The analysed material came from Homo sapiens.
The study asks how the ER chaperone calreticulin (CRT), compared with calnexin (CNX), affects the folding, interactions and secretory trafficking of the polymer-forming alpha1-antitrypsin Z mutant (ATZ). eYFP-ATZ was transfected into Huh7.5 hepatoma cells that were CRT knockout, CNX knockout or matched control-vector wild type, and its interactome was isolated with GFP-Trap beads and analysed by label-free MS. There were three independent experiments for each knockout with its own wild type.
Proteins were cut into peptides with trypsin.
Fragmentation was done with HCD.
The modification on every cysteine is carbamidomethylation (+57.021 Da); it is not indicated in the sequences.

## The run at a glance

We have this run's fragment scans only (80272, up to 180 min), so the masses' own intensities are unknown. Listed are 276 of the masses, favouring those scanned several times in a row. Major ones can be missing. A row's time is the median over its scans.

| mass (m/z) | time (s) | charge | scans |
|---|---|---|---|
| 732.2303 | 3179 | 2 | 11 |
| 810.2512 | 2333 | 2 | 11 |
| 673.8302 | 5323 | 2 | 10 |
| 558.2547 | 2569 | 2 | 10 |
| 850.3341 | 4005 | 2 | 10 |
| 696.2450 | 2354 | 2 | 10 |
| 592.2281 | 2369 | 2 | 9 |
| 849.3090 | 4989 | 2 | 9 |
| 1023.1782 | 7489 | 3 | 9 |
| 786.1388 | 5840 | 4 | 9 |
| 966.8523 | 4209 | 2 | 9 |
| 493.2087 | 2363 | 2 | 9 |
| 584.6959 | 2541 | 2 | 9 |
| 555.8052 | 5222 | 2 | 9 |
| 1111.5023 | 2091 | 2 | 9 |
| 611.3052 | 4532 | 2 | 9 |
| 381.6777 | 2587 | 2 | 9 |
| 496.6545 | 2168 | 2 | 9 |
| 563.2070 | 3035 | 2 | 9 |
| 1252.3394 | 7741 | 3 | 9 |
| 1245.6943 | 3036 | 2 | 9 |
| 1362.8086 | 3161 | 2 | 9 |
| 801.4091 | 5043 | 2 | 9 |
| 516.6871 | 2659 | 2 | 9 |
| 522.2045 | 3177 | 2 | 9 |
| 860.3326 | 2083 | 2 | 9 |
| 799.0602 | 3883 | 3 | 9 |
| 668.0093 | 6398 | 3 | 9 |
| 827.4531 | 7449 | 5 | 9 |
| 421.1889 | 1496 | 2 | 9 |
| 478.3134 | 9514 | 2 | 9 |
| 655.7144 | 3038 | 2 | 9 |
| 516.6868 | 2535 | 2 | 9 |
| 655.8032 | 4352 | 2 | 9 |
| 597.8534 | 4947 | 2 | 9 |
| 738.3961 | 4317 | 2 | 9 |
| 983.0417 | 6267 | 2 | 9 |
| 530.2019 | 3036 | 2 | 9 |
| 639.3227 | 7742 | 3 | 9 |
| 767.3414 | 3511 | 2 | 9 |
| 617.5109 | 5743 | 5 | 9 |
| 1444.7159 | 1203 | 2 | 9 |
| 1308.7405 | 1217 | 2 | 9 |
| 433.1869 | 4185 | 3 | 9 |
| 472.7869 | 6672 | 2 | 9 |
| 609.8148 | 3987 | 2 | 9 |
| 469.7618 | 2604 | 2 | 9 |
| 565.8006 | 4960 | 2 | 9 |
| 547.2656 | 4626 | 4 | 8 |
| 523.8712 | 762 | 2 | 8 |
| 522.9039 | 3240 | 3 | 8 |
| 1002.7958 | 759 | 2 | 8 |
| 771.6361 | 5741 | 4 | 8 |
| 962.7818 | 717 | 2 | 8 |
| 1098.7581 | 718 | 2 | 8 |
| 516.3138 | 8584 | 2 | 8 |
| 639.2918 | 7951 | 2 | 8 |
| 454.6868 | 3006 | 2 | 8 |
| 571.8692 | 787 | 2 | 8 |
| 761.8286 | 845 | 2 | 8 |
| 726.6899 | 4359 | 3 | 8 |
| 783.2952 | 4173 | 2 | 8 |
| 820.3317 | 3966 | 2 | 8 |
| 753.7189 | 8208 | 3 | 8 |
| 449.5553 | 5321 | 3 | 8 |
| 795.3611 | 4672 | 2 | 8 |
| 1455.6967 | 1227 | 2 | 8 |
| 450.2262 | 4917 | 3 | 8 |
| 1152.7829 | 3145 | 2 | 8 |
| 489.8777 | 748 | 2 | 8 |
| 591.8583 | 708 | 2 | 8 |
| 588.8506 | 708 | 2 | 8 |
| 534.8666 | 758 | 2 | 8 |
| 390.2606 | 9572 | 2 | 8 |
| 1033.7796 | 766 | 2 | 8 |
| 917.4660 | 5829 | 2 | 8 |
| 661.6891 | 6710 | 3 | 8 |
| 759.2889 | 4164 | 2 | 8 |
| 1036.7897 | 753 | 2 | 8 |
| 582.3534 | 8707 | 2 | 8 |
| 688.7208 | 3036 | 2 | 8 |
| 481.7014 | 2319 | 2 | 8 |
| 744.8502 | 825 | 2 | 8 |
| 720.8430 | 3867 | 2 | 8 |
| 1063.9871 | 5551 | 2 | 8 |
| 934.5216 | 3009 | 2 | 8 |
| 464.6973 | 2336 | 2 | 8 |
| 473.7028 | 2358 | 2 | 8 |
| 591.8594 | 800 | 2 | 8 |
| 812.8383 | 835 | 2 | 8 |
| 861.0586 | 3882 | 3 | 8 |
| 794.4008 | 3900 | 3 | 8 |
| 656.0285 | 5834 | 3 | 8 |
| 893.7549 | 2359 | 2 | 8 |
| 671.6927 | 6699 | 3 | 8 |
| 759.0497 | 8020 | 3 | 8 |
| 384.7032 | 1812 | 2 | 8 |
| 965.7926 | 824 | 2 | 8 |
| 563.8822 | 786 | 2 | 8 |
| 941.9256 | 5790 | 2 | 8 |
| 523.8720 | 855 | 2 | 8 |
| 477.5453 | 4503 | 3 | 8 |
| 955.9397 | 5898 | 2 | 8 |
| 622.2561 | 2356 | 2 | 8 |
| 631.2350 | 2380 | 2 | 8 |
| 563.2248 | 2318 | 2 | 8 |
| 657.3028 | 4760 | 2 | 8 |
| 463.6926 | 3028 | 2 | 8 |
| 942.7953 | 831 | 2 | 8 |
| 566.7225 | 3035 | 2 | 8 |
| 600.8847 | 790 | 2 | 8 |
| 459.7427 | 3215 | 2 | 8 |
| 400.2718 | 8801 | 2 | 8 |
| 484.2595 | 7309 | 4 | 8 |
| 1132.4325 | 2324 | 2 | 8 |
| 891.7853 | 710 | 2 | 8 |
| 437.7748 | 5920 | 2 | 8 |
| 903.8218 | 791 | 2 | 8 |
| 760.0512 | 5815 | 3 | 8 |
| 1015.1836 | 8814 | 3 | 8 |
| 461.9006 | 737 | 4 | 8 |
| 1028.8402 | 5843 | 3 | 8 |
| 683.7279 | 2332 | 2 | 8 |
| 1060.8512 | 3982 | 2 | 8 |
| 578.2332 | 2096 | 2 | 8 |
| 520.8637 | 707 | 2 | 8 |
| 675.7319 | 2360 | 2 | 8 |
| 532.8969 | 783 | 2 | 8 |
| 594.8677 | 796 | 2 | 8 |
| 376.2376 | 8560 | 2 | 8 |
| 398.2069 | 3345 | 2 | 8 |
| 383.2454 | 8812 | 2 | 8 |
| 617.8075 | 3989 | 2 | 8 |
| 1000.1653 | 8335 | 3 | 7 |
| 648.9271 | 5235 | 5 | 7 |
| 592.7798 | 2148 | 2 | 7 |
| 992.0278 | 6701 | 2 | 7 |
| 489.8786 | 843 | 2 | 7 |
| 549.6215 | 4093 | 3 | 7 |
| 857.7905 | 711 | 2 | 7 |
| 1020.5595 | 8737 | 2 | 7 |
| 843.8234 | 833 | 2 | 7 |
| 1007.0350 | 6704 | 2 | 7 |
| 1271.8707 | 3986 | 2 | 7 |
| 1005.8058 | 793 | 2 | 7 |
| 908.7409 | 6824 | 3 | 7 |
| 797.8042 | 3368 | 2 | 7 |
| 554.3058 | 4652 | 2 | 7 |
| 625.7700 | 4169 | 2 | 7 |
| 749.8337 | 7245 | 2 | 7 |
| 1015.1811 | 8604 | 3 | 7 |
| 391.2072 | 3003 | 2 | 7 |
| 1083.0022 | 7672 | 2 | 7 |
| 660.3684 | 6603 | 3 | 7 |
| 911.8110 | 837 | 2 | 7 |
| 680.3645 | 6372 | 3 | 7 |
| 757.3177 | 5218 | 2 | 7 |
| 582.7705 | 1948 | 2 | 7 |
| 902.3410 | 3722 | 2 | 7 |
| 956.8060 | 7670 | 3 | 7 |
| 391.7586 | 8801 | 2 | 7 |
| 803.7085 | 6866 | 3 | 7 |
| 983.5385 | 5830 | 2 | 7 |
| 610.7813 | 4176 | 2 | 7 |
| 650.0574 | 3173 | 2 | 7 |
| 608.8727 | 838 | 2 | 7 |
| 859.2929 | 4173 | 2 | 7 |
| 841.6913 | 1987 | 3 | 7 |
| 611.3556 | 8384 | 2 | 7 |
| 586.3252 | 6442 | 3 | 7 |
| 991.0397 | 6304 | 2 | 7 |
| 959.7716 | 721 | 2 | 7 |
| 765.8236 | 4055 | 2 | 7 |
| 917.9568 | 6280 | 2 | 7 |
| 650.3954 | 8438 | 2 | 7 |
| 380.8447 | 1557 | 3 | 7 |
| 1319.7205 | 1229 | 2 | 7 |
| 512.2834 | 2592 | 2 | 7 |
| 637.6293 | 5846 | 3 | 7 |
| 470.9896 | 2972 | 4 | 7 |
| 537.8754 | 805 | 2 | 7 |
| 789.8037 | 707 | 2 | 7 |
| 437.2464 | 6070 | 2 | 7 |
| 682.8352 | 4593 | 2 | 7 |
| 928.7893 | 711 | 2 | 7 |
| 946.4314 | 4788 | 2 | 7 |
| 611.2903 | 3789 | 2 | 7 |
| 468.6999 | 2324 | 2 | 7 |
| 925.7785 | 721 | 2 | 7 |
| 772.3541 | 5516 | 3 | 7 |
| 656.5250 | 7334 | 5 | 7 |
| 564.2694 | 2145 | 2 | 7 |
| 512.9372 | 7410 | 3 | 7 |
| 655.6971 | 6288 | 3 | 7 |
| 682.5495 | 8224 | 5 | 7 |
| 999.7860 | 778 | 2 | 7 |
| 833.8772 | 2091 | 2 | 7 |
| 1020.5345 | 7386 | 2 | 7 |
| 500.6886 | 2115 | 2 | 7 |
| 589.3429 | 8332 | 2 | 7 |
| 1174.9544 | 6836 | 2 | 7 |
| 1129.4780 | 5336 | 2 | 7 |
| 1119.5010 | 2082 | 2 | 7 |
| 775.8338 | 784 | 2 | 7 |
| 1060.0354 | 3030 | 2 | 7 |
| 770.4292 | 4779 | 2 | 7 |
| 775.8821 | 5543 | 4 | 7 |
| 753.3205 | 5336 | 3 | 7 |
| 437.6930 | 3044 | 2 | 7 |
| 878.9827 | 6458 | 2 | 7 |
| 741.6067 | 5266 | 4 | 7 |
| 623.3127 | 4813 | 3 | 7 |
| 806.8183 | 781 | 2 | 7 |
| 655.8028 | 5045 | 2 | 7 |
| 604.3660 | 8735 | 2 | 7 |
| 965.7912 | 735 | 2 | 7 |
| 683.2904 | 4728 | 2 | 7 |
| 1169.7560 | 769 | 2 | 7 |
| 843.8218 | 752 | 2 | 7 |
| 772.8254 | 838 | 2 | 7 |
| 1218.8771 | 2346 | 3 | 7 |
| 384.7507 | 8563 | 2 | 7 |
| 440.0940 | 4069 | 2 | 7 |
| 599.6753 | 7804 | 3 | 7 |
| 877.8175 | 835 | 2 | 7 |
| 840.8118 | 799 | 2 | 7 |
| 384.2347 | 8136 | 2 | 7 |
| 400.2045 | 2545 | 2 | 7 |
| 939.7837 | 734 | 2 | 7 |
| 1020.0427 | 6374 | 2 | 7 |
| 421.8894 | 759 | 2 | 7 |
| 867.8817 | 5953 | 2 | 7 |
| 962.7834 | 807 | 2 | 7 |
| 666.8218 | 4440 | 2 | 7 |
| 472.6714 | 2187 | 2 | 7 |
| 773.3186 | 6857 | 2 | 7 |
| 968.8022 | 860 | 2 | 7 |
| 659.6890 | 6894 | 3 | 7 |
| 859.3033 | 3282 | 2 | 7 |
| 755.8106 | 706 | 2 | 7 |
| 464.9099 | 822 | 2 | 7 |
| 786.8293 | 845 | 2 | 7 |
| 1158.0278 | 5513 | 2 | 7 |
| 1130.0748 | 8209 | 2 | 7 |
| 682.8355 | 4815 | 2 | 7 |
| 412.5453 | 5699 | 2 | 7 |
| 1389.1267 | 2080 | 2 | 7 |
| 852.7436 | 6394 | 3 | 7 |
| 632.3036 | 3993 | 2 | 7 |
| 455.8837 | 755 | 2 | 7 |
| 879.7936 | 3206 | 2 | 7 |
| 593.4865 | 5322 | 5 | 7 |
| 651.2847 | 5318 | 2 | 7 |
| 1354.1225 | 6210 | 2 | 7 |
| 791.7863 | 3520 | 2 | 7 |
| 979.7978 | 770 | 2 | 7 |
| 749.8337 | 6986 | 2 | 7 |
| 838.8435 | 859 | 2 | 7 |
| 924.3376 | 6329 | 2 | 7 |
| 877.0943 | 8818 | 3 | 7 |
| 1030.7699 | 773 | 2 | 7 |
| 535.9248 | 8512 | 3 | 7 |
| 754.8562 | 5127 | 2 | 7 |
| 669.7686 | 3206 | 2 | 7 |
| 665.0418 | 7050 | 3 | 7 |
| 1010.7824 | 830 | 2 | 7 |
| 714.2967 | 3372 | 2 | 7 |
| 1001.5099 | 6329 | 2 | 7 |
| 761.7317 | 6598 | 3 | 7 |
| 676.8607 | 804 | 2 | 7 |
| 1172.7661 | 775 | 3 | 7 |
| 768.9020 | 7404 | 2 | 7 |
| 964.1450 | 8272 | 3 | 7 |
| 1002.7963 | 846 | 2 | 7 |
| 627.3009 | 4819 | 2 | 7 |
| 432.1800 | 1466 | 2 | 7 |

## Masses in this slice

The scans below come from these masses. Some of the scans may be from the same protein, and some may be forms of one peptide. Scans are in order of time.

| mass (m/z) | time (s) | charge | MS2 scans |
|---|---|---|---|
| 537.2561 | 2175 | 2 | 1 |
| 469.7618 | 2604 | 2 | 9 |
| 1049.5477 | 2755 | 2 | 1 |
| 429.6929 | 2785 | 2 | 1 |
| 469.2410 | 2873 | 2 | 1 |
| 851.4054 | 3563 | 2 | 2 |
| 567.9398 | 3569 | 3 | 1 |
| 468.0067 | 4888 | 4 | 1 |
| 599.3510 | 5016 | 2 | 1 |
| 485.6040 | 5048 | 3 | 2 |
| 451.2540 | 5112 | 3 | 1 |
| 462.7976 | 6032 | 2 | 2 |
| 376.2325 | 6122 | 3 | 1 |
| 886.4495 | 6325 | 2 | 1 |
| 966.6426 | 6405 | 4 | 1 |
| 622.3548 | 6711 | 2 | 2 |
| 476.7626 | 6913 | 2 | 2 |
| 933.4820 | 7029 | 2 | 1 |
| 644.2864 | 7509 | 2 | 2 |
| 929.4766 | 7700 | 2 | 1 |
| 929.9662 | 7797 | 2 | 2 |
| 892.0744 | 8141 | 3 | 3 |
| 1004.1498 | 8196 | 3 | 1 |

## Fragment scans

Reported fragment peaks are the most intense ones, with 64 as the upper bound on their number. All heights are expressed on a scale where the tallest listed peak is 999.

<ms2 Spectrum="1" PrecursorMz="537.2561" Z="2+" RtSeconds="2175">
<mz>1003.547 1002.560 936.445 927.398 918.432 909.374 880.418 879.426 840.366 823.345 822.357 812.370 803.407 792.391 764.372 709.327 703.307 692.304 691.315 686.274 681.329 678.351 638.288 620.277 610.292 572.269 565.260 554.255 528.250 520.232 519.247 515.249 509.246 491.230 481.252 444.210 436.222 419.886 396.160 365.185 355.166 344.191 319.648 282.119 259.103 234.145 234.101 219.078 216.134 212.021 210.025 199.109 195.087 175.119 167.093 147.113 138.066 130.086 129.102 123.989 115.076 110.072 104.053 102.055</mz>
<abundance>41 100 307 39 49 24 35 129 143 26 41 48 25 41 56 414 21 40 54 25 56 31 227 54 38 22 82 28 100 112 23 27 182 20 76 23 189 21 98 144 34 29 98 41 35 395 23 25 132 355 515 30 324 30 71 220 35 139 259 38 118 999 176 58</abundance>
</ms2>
What it could be:
  HGSNIEAMSK 99%
Source protein: Acetyl-CoA acetyltransferase, cytosolic (ACAT2, Q9BWD1)
Matched peaks: 147.113: y(1), 234.145: y(2), 365.185: y(3), 436.222: y(4), 565.260: y(5), 678.351: y(6), 792.391: y(7), 879.426: y(8), 936.445: y(9), 195.087: b(2), 282.119: b(3), 396.160: b(4), 509.246: b(5), 638.288: b(6), 319.648: b(6)²⁺, 709.327: b(7), 355.166: b(7)²⁺, 840.366: b(8), 927.398: b(9), 129.102: y(1)-H2O, 130.086: y(1)-NH3, 216.134: y(2)-H2O, 918.432: y(9)-H2O, 620.277: b(6)-H2O, 691.315: b(7)-H2O, 692.304: b(7)-NH3, 822.357: b(8)-H2O, 823.345: b(8)-NH3, 167.093: a(2), 481.252: a(5), 610.292: a(6), 681.329: a(7), 812.370: a(8), 528.250: p-H2O²⁺, 219.078: internal MS, 259.103: internal GSN, 444.210: internal SNIE, 102.055: imm E, 104.053: imm M, 110.072: imm H

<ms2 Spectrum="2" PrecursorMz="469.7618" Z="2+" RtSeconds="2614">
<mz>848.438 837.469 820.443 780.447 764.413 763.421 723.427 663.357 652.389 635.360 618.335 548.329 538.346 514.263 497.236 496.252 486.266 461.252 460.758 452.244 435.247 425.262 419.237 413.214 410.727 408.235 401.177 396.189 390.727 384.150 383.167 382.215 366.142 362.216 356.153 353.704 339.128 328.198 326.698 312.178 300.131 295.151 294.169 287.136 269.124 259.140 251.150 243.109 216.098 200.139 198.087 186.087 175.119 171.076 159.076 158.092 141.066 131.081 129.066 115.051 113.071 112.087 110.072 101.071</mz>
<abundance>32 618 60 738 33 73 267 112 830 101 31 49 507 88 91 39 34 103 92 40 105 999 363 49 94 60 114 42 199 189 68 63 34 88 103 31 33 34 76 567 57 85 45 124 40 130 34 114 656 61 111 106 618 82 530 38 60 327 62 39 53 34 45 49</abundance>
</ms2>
What it could be:
  QNLGTLHR 95%
Source protein: Putative protein-lysine deacylase ABHD14B (ABHD14B, Q96IU4)
Matched peaks: 175.119: y(1), 312.178: y(2), 425.262: y(3), 243.109: b(2), 413.214: b(4), 514.263: b(5), 158.092: y(1)-NH3, 294.169: y(2)-H2O, 295.151: y(2)-NH3, 408.235: y(3)-NH3, 396.189: b(4)-NH3, 496.252: b(5)-H2O, 497.236: b(5)-NH3, 101.071: a(1), 328.198: a(3), 486.266: a(5), 460.758: p-H2O²⁺, 461.252: p-NH3²⁺, 110.072: imm H, 112.087: imm R-NH3

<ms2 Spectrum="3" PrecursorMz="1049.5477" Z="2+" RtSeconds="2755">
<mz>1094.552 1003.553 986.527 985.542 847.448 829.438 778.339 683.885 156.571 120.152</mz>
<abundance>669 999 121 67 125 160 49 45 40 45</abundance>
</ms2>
What it could be: no peptide assigned

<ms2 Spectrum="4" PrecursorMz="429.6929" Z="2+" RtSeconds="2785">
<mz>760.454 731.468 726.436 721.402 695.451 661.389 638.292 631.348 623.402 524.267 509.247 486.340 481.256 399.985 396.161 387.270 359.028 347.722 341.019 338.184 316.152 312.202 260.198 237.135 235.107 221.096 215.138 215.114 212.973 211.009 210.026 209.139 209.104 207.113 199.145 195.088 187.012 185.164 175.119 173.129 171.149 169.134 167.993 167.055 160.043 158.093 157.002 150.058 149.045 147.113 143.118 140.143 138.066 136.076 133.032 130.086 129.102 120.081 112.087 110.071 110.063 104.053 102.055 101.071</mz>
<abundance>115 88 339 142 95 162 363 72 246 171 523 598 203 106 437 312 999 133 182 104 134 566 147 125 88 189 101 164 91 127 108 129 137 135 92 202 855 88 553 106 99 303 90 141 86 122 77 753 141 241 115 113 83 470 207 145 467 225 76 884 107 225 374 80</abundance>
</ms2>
Compared with scan 1, this peptide measures about 215.13 Da lighter. Shared peaks include scan 1's b(2), b(4), b(5) and b(6). Moved by the same mass: that scan's y(3) to 150.058 (y(1) here), y(4) to 221.096 (y(2) here).
What it could be:
  HGSNIEAM 98%
Source protein: Acetyl-CoA acetyltransferase, cytosolic (ACAT2, Q9BWD1)
Matched peaks: 150.058: y(1), 221.096: y(2), 195.088: b(2), 396.161: b(4), 509.247: b(5), 638.292: b(6), 481.256: a(5), 102.055: imm E, 104.053: imm M, 110.071: imm H

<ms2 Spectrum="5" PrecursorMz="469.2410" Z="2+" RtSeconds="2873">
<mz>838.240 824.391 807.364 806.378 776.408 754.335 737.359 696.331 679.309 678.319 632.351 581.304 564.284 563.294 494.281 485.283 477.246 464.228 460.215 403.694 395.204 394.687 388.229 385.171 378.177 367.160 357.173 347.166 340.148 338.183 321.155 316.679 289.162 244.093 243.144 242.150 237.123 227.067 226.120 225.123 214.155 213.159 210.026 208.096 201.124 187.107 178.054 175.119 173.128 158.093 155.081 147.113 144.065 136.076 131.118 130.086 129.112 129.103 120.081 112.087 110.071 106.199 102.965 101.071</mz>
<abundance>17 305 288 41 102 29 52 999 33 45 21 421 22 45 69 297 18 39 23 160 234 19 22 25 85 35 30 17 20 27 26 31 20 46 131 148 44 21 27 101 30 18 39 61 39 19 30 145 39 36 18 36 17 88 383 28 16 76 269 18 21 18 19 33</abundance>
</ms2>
What it could be:
  LQDSVGYR 99%
Source protein: Microsomal triglyceride transfer protein large subunit (MTTP, P55157)
Matched peaks: 175.119: y(1), 338.183: y(2), 395.204: y(3), 581.304: y(5), 696.331: y(6), 824.391: y(7), 242.150: b(2), 357.173: b(3), 158.093: y(1)-NH3, 321.155: y(2)-NH3, 378.177: y(3)-NH3, 477.246: y(4)-NH3, 563.294: y(5)-H2O, 564.284: y(5)-NH3, 678.319: y(6)-H2O, 679.309: y(6)-NH3, 806.378: y(7)-H2O, 807.364: y(7)-NH3, 403.694: y(7)-H2O²⁺, 225.123: b(2)-NH3, 340.148: b(3)-NH3, 214.155: a(2), 187.107: internal SV, 244.093: internal QD, 101.071: imm Q, 112.087: imm R-NH3, 129.112: imm R, 136.076: imm Y

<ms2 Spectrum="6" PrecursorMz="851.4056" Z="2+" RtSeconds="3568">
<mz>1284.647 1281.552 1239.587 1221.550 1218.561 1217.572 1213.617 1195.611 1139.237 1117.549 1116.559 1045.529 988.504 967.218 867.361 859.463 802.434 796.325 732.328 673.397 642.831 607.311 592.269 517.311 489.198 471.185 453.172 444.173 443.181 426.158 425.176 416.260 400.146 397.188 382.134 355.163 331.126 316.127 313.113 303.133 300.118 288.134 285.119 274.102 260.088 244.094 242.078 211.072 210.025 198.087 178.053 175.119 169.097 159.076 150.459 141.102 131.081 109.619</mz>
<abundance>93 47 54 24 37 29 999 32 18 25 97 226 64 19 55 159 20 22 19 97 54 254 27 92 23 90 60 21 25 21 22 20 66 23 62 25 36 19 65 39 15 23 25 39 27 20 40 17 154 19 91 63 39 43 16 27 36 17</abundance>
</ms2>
What it could be:
  SADGSAPAGEGEGVTLQR 99%
Source protein: Large neutral amino acids transporter small subunit 1 (SLC7A5, Q01650)
Matched peaks: 175.119: y(1), 416.260: y(3), 517.311: y(4), 673.397: y(6), 802.434: y(7), 859.463: y(8), 988.504: y(9), 1045.529: y(10), 1116.559: y(11), 1213.617: y(12), 607.311: y(12)²⁺, 1284.647: y(13), 642.831: y(13)²⁺, 159.076: b(2), 274.102: b(3), 331.126: b(4), 489.198: b(6), 1195.611: y(12)-H2O, 313.113: b(4)-H2O, 400.146: b(5)-H2O, 471.185: b(6)-H2O, 131.081: a(2), 141.102: internal AP-CO, 169.097: internal AP, 242.078: internal DGS-H2O, 244.094: internal ADG, 260.088: internal DGS, 355.163: internal PAGE

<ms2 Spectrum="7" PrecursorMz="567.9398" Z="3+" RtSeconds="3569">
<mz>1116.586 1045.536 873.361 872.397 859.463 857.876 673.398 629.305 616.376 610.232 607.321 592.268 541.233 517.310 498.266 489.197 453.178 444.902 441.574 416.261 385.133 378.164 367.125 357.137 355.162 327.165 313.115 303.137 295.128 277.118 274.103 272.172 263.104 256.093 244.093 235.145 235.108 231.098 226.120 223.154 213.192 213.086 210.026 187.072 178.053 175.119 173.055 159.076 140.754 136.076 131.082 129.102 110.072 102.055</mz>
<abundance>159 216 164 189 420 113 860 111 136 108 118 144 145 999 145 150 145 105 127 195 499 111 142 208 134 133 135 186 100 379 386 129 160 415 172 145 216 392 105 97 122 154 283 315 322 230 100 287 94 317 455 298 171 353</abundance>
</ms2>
Same neutral mass as scan 6, at another charge and at about the same time. The peaks in common include that scan's b(3), b(6), y(1), y(3), y(4), y(6), y(8) and y(10).
What it could be:
  SADGSAPAGEGEGVTLQR 99%
Source protein: Large neutral amino acids transporter small subunit 1 (SLC7A5, Q01650)
Matched peaks: 175.119: y(1), 416.261: y(3), 517.310: y(4), 616.376: y(5), 673.398: y(6), 859.463: y(8), 1045.536: y(10), 159.076: b(2), 274.103: b(3), 489.197: b(6), 256.093: b(3)-H2O, 313.115: b(4)-H2O, 131.082: a(2), 173.055: internal DG, 187.072: internal AD, 226.120: internal PAG, 244.093: internal ADG, 327.165: internal SAPA, 355.162: internal PAGE, 102.055: imm E

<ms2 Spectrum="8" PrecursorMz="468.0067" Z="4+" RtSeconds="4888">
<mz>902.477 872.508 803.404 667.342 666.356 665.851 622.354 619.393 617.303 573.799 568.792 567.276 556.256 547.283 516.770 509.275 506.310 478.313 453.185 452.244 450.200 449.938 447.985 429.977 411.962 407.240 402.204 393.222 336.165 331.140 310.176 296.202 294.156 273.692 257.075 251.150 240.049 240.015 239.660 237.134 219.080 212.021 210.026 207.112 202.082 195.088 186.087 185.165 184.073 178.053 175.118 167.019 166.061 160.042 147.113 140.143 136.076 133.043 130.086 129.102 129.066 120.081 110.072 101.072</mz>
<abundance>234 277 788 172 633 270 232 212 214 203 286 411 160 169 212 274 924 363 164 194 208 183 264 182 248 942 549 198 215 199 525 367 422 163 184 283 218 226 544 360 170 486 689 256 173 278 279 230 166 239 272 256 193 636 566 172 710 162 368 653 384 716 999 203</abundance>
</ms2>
What it could be:
  VIHGVINSFVHVEQYK 99%
Source protein: Cullin-2 (CUL2, Q13617)
Matched peaks: 147.113: y(1), 310.176: y(2), 567.276: y(4), 666.356: y(5), 803.404: y(6), 402.204: y(6)²⁺, 902.477: y(7), 568.792: y(9)²⁺, 407.240: b(4), 506.310: b(5), 619.393: b(6), 129.102: y(1)-H2O, 130.086: y(1)-NH3, 617.303: y(10)-NH3²⁺, 185.165: a(2), 478.313: a(5), 184.073: internal NS-H2O, 195.088: internal HG, 202.082: internal NS, 237.134: internal VH, 251.150: internal IH, 294.156: internal HGV, 101.072: imm Q, 110.072: imm H, 120.081: imm F, 136.076: imm Y

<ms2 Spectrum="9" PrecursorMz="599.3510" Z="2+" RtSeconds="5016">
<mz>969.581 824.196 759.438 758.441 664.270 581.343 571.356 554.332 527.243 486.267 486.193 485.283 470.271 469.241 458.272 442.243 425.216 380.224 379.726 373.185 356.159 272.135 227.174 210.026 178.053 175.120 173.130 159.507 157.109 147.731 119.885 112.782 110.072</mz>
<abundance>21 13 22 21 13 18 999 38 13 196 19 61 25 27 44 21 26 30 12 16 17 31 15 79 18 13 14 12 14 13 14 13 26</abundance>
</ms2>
What it could be: not identified

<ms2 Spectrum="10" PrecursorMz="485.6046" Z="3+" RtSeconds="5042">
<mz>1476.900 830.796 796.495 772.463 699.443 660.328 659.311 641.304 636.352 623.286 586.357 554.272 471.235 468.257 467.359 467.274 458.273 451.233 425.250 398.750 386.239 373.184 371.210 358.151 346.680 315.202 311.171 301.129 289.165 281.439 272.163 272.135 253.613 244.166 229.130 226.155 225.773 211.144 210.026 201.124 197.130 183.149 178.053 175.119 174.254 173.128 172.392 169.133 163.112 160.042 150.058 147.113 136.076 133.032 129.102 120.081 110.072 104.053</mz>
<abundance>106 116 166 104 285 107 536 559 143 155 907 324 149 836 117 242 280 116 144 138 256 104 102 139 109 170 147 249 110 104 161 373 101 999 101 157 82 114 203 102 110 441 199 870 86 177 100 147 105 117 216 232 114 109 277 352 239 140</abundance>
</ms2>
What it could be:
  HYGITSPISLAAPK 99%
Source protein: Poly(A) polymerase alpha (PAPOLA, P51003)
Matched peaks: 147.113: y(1), 244.166: y(2), 315.202: y(3), 386.239: y(4), 586.357: y(6), 699.443: y(7), 796.495: y(8), 398.750: y(8)²⁺, 301.129: b(2), 358.151: b(3), 471.235: b(4), 659.311: b(6), 129.102: y(1)-H2O, 226.155: y(2)-H2O, 554.272: b(5)-H2O, 641.304: b(6)-H2O, 173.128: internal IS-CO, 183.149: internal PI-CO, 201.124: internal IS, 211.144: internal PI, 110.072: imm H, 136.076: imm Y

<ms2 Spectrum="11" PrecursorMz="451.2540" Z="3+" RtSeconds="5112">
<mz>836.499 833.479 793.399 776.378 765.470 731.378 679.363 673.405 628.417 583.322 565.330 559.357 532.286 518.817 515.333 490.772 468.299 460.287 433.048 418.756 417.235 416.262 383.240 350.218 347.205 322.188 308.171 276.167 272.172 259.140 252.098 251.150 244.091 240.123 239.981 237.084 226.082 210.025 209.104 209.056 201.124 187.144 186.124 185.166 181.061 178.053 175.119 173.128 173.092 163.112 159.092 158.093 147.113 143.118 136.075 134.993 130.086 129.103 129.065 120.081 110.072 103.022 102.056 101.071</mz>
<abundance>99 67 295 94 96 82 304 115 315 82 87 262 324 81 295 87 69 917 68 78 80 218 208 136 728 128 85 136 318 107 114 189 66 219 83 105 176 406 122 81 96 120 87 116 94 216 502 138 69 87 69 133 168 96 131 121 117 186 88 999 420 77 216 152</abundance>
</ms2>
What it could be:
  KGAAFGFNVIATR 99%
Source protein: Proteasome adapter and scaffold protein ECM29 (ECPAS, Q5VYK3)
Matched peaks: 175.119: y(1), 276.167: y(2), 347.205: y(3), 460.287: y(4), 559.357: y(5), 673.405: y(6), 186.124: b(2), 532.286: b(6), 679.363: b(7), 793.399: b(8), 158.093: y(1)-NH3, 259.140: y(2)-NH3, 120.081: b(3)-H2O²⁺, 776.378: b(8)-NH3, 101.071: internal GA-CO, 129.065: internal GA, 173.092: internal AT

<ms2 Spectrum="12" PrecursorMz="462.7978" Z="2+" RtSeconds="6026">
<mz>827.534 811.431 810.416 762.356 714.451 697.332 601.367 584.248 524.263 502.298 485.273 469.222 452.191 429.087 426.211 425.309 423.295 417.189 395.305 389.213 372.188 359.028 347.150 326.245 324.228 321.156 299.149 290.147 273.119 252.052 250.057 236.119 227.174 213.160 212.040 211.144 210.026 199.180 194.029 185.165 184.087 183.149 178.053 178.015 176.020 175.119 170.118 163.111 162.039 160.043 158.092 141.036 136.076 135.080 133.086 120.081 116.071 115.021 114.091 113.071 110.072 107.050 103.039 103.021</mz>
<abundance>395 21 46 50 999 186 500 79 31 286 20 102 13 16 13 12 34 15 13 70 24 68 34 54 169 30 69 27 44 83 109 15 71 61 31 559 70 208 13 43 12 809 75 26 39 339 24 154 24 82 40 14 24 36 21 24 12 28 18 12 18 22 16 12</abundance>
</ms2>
What it could be:
  PLLVLVDR 99%
Source protein: Sec1 family domain-containing protein 1 (SCFD1, Q8WVM8)
Matched peaks: 175.119: y(1), 290.147: y(2), 389.213: y(3), 502.298: y(4), 601.367: y(5), 714.451: y(6), 827.534: y(7), 211.144: b(2), 324.228: b(3), 423.295: b(4), 158.092: y(1)-NH3, 273.119: y(2)-NH3, 372.188: y(3)-NH3, 485.273: y(4)-NH3, 183.149: a(2), 395.305: a(4), 185.165: internal LV-CO, 199.180: internal LL-CO, 213.160: internal LV, 227.174: internal LL, 326.245: internal LLV, 425.309: internal LVLV

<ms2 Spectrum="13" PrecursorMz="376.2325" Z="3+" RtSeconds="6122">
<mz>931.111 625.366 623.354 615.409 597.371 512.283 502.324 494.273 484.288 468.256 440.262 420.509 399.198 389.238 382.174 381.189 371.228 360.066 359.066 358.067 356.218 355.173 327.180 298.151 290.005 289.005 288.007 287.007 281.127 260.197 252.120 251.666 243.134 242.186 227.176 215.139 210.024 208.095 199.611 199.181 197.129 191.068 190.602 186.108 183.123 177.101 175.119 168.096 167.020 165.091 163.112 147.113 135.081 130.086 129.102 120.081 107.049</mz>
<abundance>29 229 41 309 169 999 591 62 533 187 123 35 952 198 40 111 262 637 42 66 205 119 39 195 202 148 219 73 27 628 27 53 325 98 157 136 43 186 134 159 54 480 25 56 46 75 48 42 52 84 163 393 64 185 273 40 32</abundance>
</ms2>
What it could be:
  NVQGIIEILK 70%
  NVQGIIIELK 30%
The peaks leave doubt about the order of one residue pair.
Source protein: Leucine-rich PPR motif-containing protein, mitochondrial (LRPPRC, P42704), if the peptide is right
Matched peaks, assuming the first: 147.113: y(1), 260.197: y(2), 502.324: y(4), 251.666: y(4)²⁺, 615.409: y(5), 399.198: b(4), 512.283: b(5), 625.366: b(6), 129.102: y(1)-H2O, 130.086: y(1)-NH3, 242.186: y(2)-H2O, 381.189: b(4)-H2O, 382.174: b(4)-NH3, 494.273: b(5)-H2O, 484.288: a(5), 597.371: a(6), 199.181: internal II-CO, 215.139: internal IE-CO, 227.176: internal II, 243.134: internal IE, 356.218: internal IIE

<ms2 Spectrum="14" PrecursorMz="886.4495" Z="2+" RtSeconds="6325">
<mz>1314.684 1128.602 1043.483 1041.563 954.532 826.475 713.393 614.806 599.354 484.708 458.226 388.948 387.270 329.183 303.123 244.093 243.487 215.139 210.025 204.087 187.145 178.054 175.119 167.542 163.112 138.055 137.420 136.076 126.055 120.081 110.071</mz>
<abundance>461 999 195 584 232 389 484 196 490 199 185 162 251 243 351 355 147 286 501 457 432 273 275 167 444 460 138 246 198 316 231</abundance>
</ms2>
What it could be:
  TLNEWSSQINPDLVR 99%
Source protein: Glutamate--cysteine ligase regulatory subunit (GCLM, P48507)
Matched peaks: 175.119: y(1), 387.270: y(3), 599.354: y(5), 713.393: y(6), 826.475: y(7), 954.532: y(8), 1041.563: y(9), 1128.602: y(10), 1314.684: y(11), 215.139: b(2), 329.183: b(3), 458.226: b(4), 187.145: a(2), 244.093: internal NE

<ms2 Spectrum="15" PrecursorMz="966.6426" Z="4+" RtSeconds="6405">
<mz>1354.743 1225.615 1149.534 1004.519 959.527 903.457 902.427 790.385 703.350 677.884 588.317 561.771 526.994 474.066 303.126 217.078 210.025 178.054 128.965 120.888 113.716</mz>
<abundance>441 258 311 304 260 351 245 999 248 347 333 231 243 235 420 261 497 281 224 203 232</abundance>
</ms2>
What it could be:
  TVAQQHDEDGIEEEDDDDDEIDDDDTISDWNLR with an M+1 precursor 60%
Source protein: Transportin-1 (TNPO1, Q92973), if the peptide is right
Matched peaks: 588.317: y(4), 703.350: y(5), 790.385: y(6), 903.457: y(7), 1004.519: y(8)

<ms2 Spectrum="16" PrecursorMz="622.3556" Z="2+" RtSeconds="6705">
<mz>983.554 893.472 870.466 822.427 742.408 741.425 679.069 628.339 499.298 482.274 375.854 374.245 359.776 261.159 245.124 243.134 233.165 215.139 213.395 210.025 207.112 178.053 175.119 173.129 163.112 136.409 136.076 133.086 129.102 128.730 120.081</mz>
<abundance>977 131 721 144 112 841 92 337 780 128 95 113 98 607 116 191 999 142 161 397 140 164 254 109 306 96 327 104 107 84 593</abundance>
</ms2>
What it could be:
  LFLELEPQVR 99%
Source protein: COP9 signalosome complex subunit 1 (GPS1, Q13098)
Matched peaks: 175.119: y(1), 499.298: y(4), 628.339: y(5), 741.425: y(6), 870.466: y(7), 983.554: y(8), 261.159: b(2), 374.245: b(3), 482.274: y(4)-NH3, 233.165: a(2), 215.139: internal LE-CO, 243.134: internal LE, 120.081: imm F

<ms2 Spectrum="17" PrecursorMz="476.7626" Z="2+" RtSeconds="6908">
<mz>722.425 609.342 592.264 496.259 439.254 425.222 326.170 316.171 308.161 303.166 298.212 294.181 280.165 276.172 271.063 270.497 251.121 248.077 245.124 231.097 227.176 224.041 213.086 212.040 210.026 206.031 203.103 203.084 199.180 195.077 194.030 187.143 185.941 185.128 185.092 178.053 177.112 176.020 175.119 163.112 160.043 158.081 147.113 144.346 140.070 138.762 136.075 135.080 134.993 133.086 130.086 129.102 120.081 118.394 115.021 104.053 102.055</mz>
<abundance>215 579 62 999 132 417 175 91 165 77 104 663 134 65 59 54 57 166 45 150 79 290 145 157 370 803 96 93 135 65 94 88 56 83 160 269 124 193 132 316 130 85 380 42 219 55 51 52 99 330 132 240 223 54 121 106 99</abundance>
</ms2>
What it could be:
  ETLLAMFK 99%
Source protein: Threonine--tRNA ligase 1, cytoplasmic (TARS1, P26639)
Matched peaks: 147.113: y(1), 294.181: y(2), 425.222: y(3), 496.259: y(4), 609.342: y(5), 722.425: y(6), 231.097: b(2), 129.102: y(1)-H2O, 130.086: y(1)-NH3, 276.172: y(2)-H2O, 213.086: b(2)-H2O, 326.170: b(3)-H2O, 439.254: b(4)-H2O, 102.055: a(1), 203.103: a(2), 185.128: internal LA, 199.180: internal LL-CO, 203.084: internal AM, 227.176: internal LL, 298.212: internal LLA, 316.171: internal LAM, 104.053: imm M, 120.081: imm F

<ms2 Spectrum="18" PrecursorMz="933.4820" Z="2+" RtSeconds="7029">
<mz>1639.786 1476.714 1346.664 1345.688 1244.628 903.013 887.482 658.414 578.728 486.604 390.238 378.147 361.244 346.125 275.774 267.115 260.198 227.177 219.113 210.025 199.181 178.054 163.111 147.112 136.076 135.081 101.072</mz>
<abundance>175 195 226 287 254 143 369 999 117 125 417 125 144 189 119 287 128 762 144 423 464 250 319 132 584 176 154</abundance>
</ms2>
What it could be: unknown

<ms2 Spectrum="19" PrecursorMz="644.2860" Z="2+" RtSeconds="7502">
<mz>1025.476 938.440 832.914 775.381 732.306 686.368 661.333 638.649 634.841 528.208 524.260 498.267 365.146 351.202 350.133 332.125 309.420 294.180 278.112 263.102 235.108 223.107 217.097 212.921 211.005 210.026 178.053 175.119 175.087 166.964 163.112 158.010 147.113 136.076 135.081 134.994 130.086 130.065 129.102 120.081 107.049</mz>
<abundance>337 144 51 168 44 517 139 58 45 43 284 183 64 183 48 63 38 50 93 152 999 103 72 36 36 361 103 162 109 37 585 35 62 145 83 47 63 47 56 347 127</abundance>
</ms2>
What it could be:
  DFSYNYFGFK 99%
Source protein: Ribonucleoside-diphosphate reductase large subunit (RRM1, P23921)
Matched peaks: 147.113: y(1), 294.180: y(2), 351.202: y(3), 498.267: y(4), 661.333: y(5), 775.381: y(6), 938.440: y(7), 1025.476: y(8), 263.102: b(2), 350.133: b(3), 129.102: y(1)-H2O, 130.086: y(1)-NH3, 332.125: b(3)-H2O, 235.108: a(2), 278.112: internal YN, 365.146: internal SYN, 528.208: internal SYNY, 120.081: imm F, 136.076: imm Y

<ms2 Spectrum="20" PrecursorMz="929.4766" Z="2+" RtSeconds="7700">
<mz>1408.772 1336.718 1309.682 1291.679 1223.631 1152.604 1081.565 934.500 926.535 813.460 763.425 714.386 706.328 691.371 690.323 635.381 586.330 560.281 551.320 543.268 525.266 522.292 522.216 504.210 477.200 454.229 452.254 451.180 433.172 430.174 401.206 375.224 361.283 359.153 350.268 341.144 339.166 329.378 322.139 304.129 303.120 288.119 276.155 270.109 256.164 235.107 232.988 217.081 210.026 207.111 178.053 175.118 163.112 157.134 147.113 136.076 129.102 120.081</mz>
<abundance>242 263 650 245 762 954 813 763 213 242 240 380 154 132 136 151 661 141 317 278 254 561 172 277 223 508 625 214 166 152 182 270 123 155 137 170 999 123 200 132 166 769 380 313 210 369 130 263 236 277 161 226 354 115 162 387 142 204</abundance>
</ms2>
What it could be:
  AYSEALAAFGNGALFVEK 99%
Source protein: Pyruvate carboxylase, mitochondrial (PC, P11498)
Matched peaks: 147.113: y(1), 276.155: y(2), 375.224: y(3), 522.292: y(4), 635.381: y(5), 763.425: y(7), 934.500: y(9), 1081.565: y(10), 1152.604: y(11), 1223.631: y(12), 1336.718: y(13), 235.107: b(2), 322.139: b(3), 451.180: b(4), 522.216: b(5), 706.328: b(7), 129.102: y(1)-H2O, 304.129: b(3)-H2O, 433.172: b(4)-H2O, 504.210: b(5)-H2O, 207.111: a(2), 217.081: internal SE, 256.164: internal ALA, 270.109: internal SEA-H2O, 288.119: internal SEA, 120.081: imm F, 136.076: imm Y

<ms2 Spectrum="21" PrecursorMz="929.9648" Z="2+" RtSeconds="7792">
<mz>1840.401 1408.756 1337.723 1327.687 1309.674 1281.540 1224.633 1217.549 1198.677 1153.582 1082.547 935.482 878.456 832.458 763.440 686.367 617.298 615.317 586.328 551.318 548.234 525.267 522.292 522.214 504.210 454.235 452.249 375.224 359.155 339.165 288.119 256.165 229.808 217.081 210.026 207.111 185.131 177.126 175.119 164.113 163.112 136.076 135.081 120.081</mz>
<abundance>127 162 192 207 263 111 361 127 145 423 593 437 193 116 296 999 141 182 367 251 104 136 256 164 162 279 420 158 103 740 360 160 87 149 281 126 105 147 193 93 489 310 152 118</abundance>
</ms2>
Relative to scan 20, the neutral mass is about 0.98 Da heavier. Recurring here: scan 20's b(5), y(3), y(4) and y(7). Shifted by that mass: scan 20's y(9) to 935.482, y(10) to 1082.547, y(11) to 1153.582, y(12) to 1224.633, y(13) to 1337.723.
What it could be:
  AYSEALAAFGN(+0.98)GALFVEK 98%
Source protein: Pyruvate carboxylase, mitochondrial (PC, P11498)
Matched peaks: 375.224: y(3), 522.292: y(4), 763.440: y(7), 878.456: y(8), 935.482: y(9), 1082.547: y(10), 1153.582: y(11), 1224.633: y(12), 1337.723: y(13), 1408.756: y(14), 522.214: b(5), 504.210: b(5)-H2O, 617.298: b(6)-H2O, 207.111: a(2), 256.165: internal ALA, 288.119: internal SEA, 120.081: imm F, 136.076: imm Y

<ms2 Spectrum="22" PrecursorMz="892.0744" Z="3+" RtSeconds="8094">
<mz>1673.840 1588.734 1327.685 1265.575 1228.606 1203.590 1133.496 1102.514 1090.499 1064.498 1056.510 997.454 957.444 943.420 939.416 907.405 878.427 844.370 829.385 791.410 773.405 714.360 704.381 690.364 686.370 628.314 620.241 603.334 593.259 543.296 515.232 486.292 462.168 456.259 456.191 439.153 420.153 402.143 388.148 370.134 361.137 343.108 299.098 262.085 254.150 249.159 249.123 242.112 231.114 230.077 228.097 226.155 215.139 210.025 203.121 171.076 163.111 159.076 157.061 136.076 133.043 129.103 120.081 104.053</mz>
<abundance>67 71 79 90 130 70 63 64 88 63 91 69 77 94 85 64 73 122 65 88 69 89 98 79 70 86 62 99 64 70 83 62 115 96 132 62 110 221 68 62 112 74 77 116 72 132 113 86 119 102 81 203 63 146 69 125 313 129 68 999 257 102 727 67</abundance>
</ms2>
What it could be: not identified

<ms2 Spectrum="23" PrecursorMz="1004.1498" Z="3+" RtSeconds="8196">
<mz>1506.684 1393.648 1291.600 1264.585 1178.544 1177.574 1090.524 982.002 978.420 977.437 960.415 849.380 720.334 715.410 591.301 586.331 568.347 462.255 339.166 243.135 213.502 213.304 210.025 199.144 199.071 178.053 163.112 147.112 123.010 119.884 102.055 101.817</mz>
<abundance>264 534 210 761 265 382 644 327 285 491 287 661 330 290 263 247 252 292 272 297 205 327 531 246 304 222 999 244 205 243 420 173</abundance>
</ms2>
What it could be:
  VVAGQIFLDSEESELESSIQEEEDSLK 99%
Source protein: Protein sel-1 homolog 1 (SEL1L, Q9UBV2)
Matched peaks: 147.112: y(1), 462.255: y(4), 591.301: y(5), 720.334: y(6), 849.380: y(7), 977.437: y(8), 1090.524: y(9), 1177.574: y(10), 1264.585: y(11), 1393.648: y(12), 199.144: b(2), 568.347: b(6), 715.410: b(7), 960.415: y(8)-NH3, 243.135: internal EL, 102.055: imm E

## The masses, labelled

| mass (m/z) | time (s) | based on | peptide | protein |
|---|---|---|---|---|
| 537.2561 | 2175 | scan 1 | HGSNIEAMSK | ACAT2 |
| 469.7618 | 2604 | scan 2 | QNLGTLHR | ABHD14B |
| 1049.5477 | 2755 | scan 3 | unknown | - |
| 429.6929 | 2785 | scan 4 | HGSNIEAM | ACAT2 |
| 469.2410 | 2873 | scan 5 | LQDSVGYR | MTTP |
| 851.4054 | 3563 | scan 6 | SADGSAPAGEGEGVTLQR | SLC7A5 |
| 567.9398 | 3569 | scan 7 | SADGSAPAGEGEGVTLQR | SLC7A5 |
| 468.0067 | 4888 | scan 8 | VIHGVINSFVHVEQYK | CUL2 |
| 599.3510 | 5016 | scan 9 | unknown | - |
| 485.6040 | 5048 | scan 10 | HYGITSPISLAAPK | PAPOLA |
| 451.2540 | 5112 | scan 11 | KGAAFGFNVIATR | ECPAS |
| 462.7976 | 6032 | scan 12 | PLLVLVDR | SCFD1 |
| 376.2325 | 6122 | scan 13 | NVQGIIEILK (uncertain) | LRPPRC, if the peptide is right |
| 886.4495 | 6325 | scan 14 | TLNEWSSQINPDLVR | GCLM |
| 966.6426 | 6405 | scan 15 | TVAQQHDEDGIEEEDDDDDEIDDDDTISDWNLR with an M+1 precursor (uncertain) | TNPO1, if the peptide is right |
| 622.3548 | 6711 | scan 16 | LFLELEPQVR | GPS1 |
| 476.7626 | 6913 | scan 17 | ETLLAMFK | TARS1 |
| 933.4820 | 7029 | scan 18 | unknown | - |
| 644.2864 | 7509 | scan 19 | DFSYNYFGFK | RRM1 |
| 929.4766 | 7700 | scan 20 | AYSEALAAFGNGALFVEK | PC |
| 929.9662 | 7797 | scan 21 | AYSEALAAFGN(+0.98)GALFVEK | PC |
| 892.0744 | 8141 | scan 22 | unknown | - |
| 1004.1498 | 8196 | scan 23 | VVAGQIFLDSEESELESSIQEEEDSLK | SEL1L |

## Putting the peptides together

- Scans 1 and 4: 2 peptides of Acetyl-CoA acetyltransferase, cytosolic (ACAT2, Q9BWD1). These scans cover residues 224-233 of its 397 residues.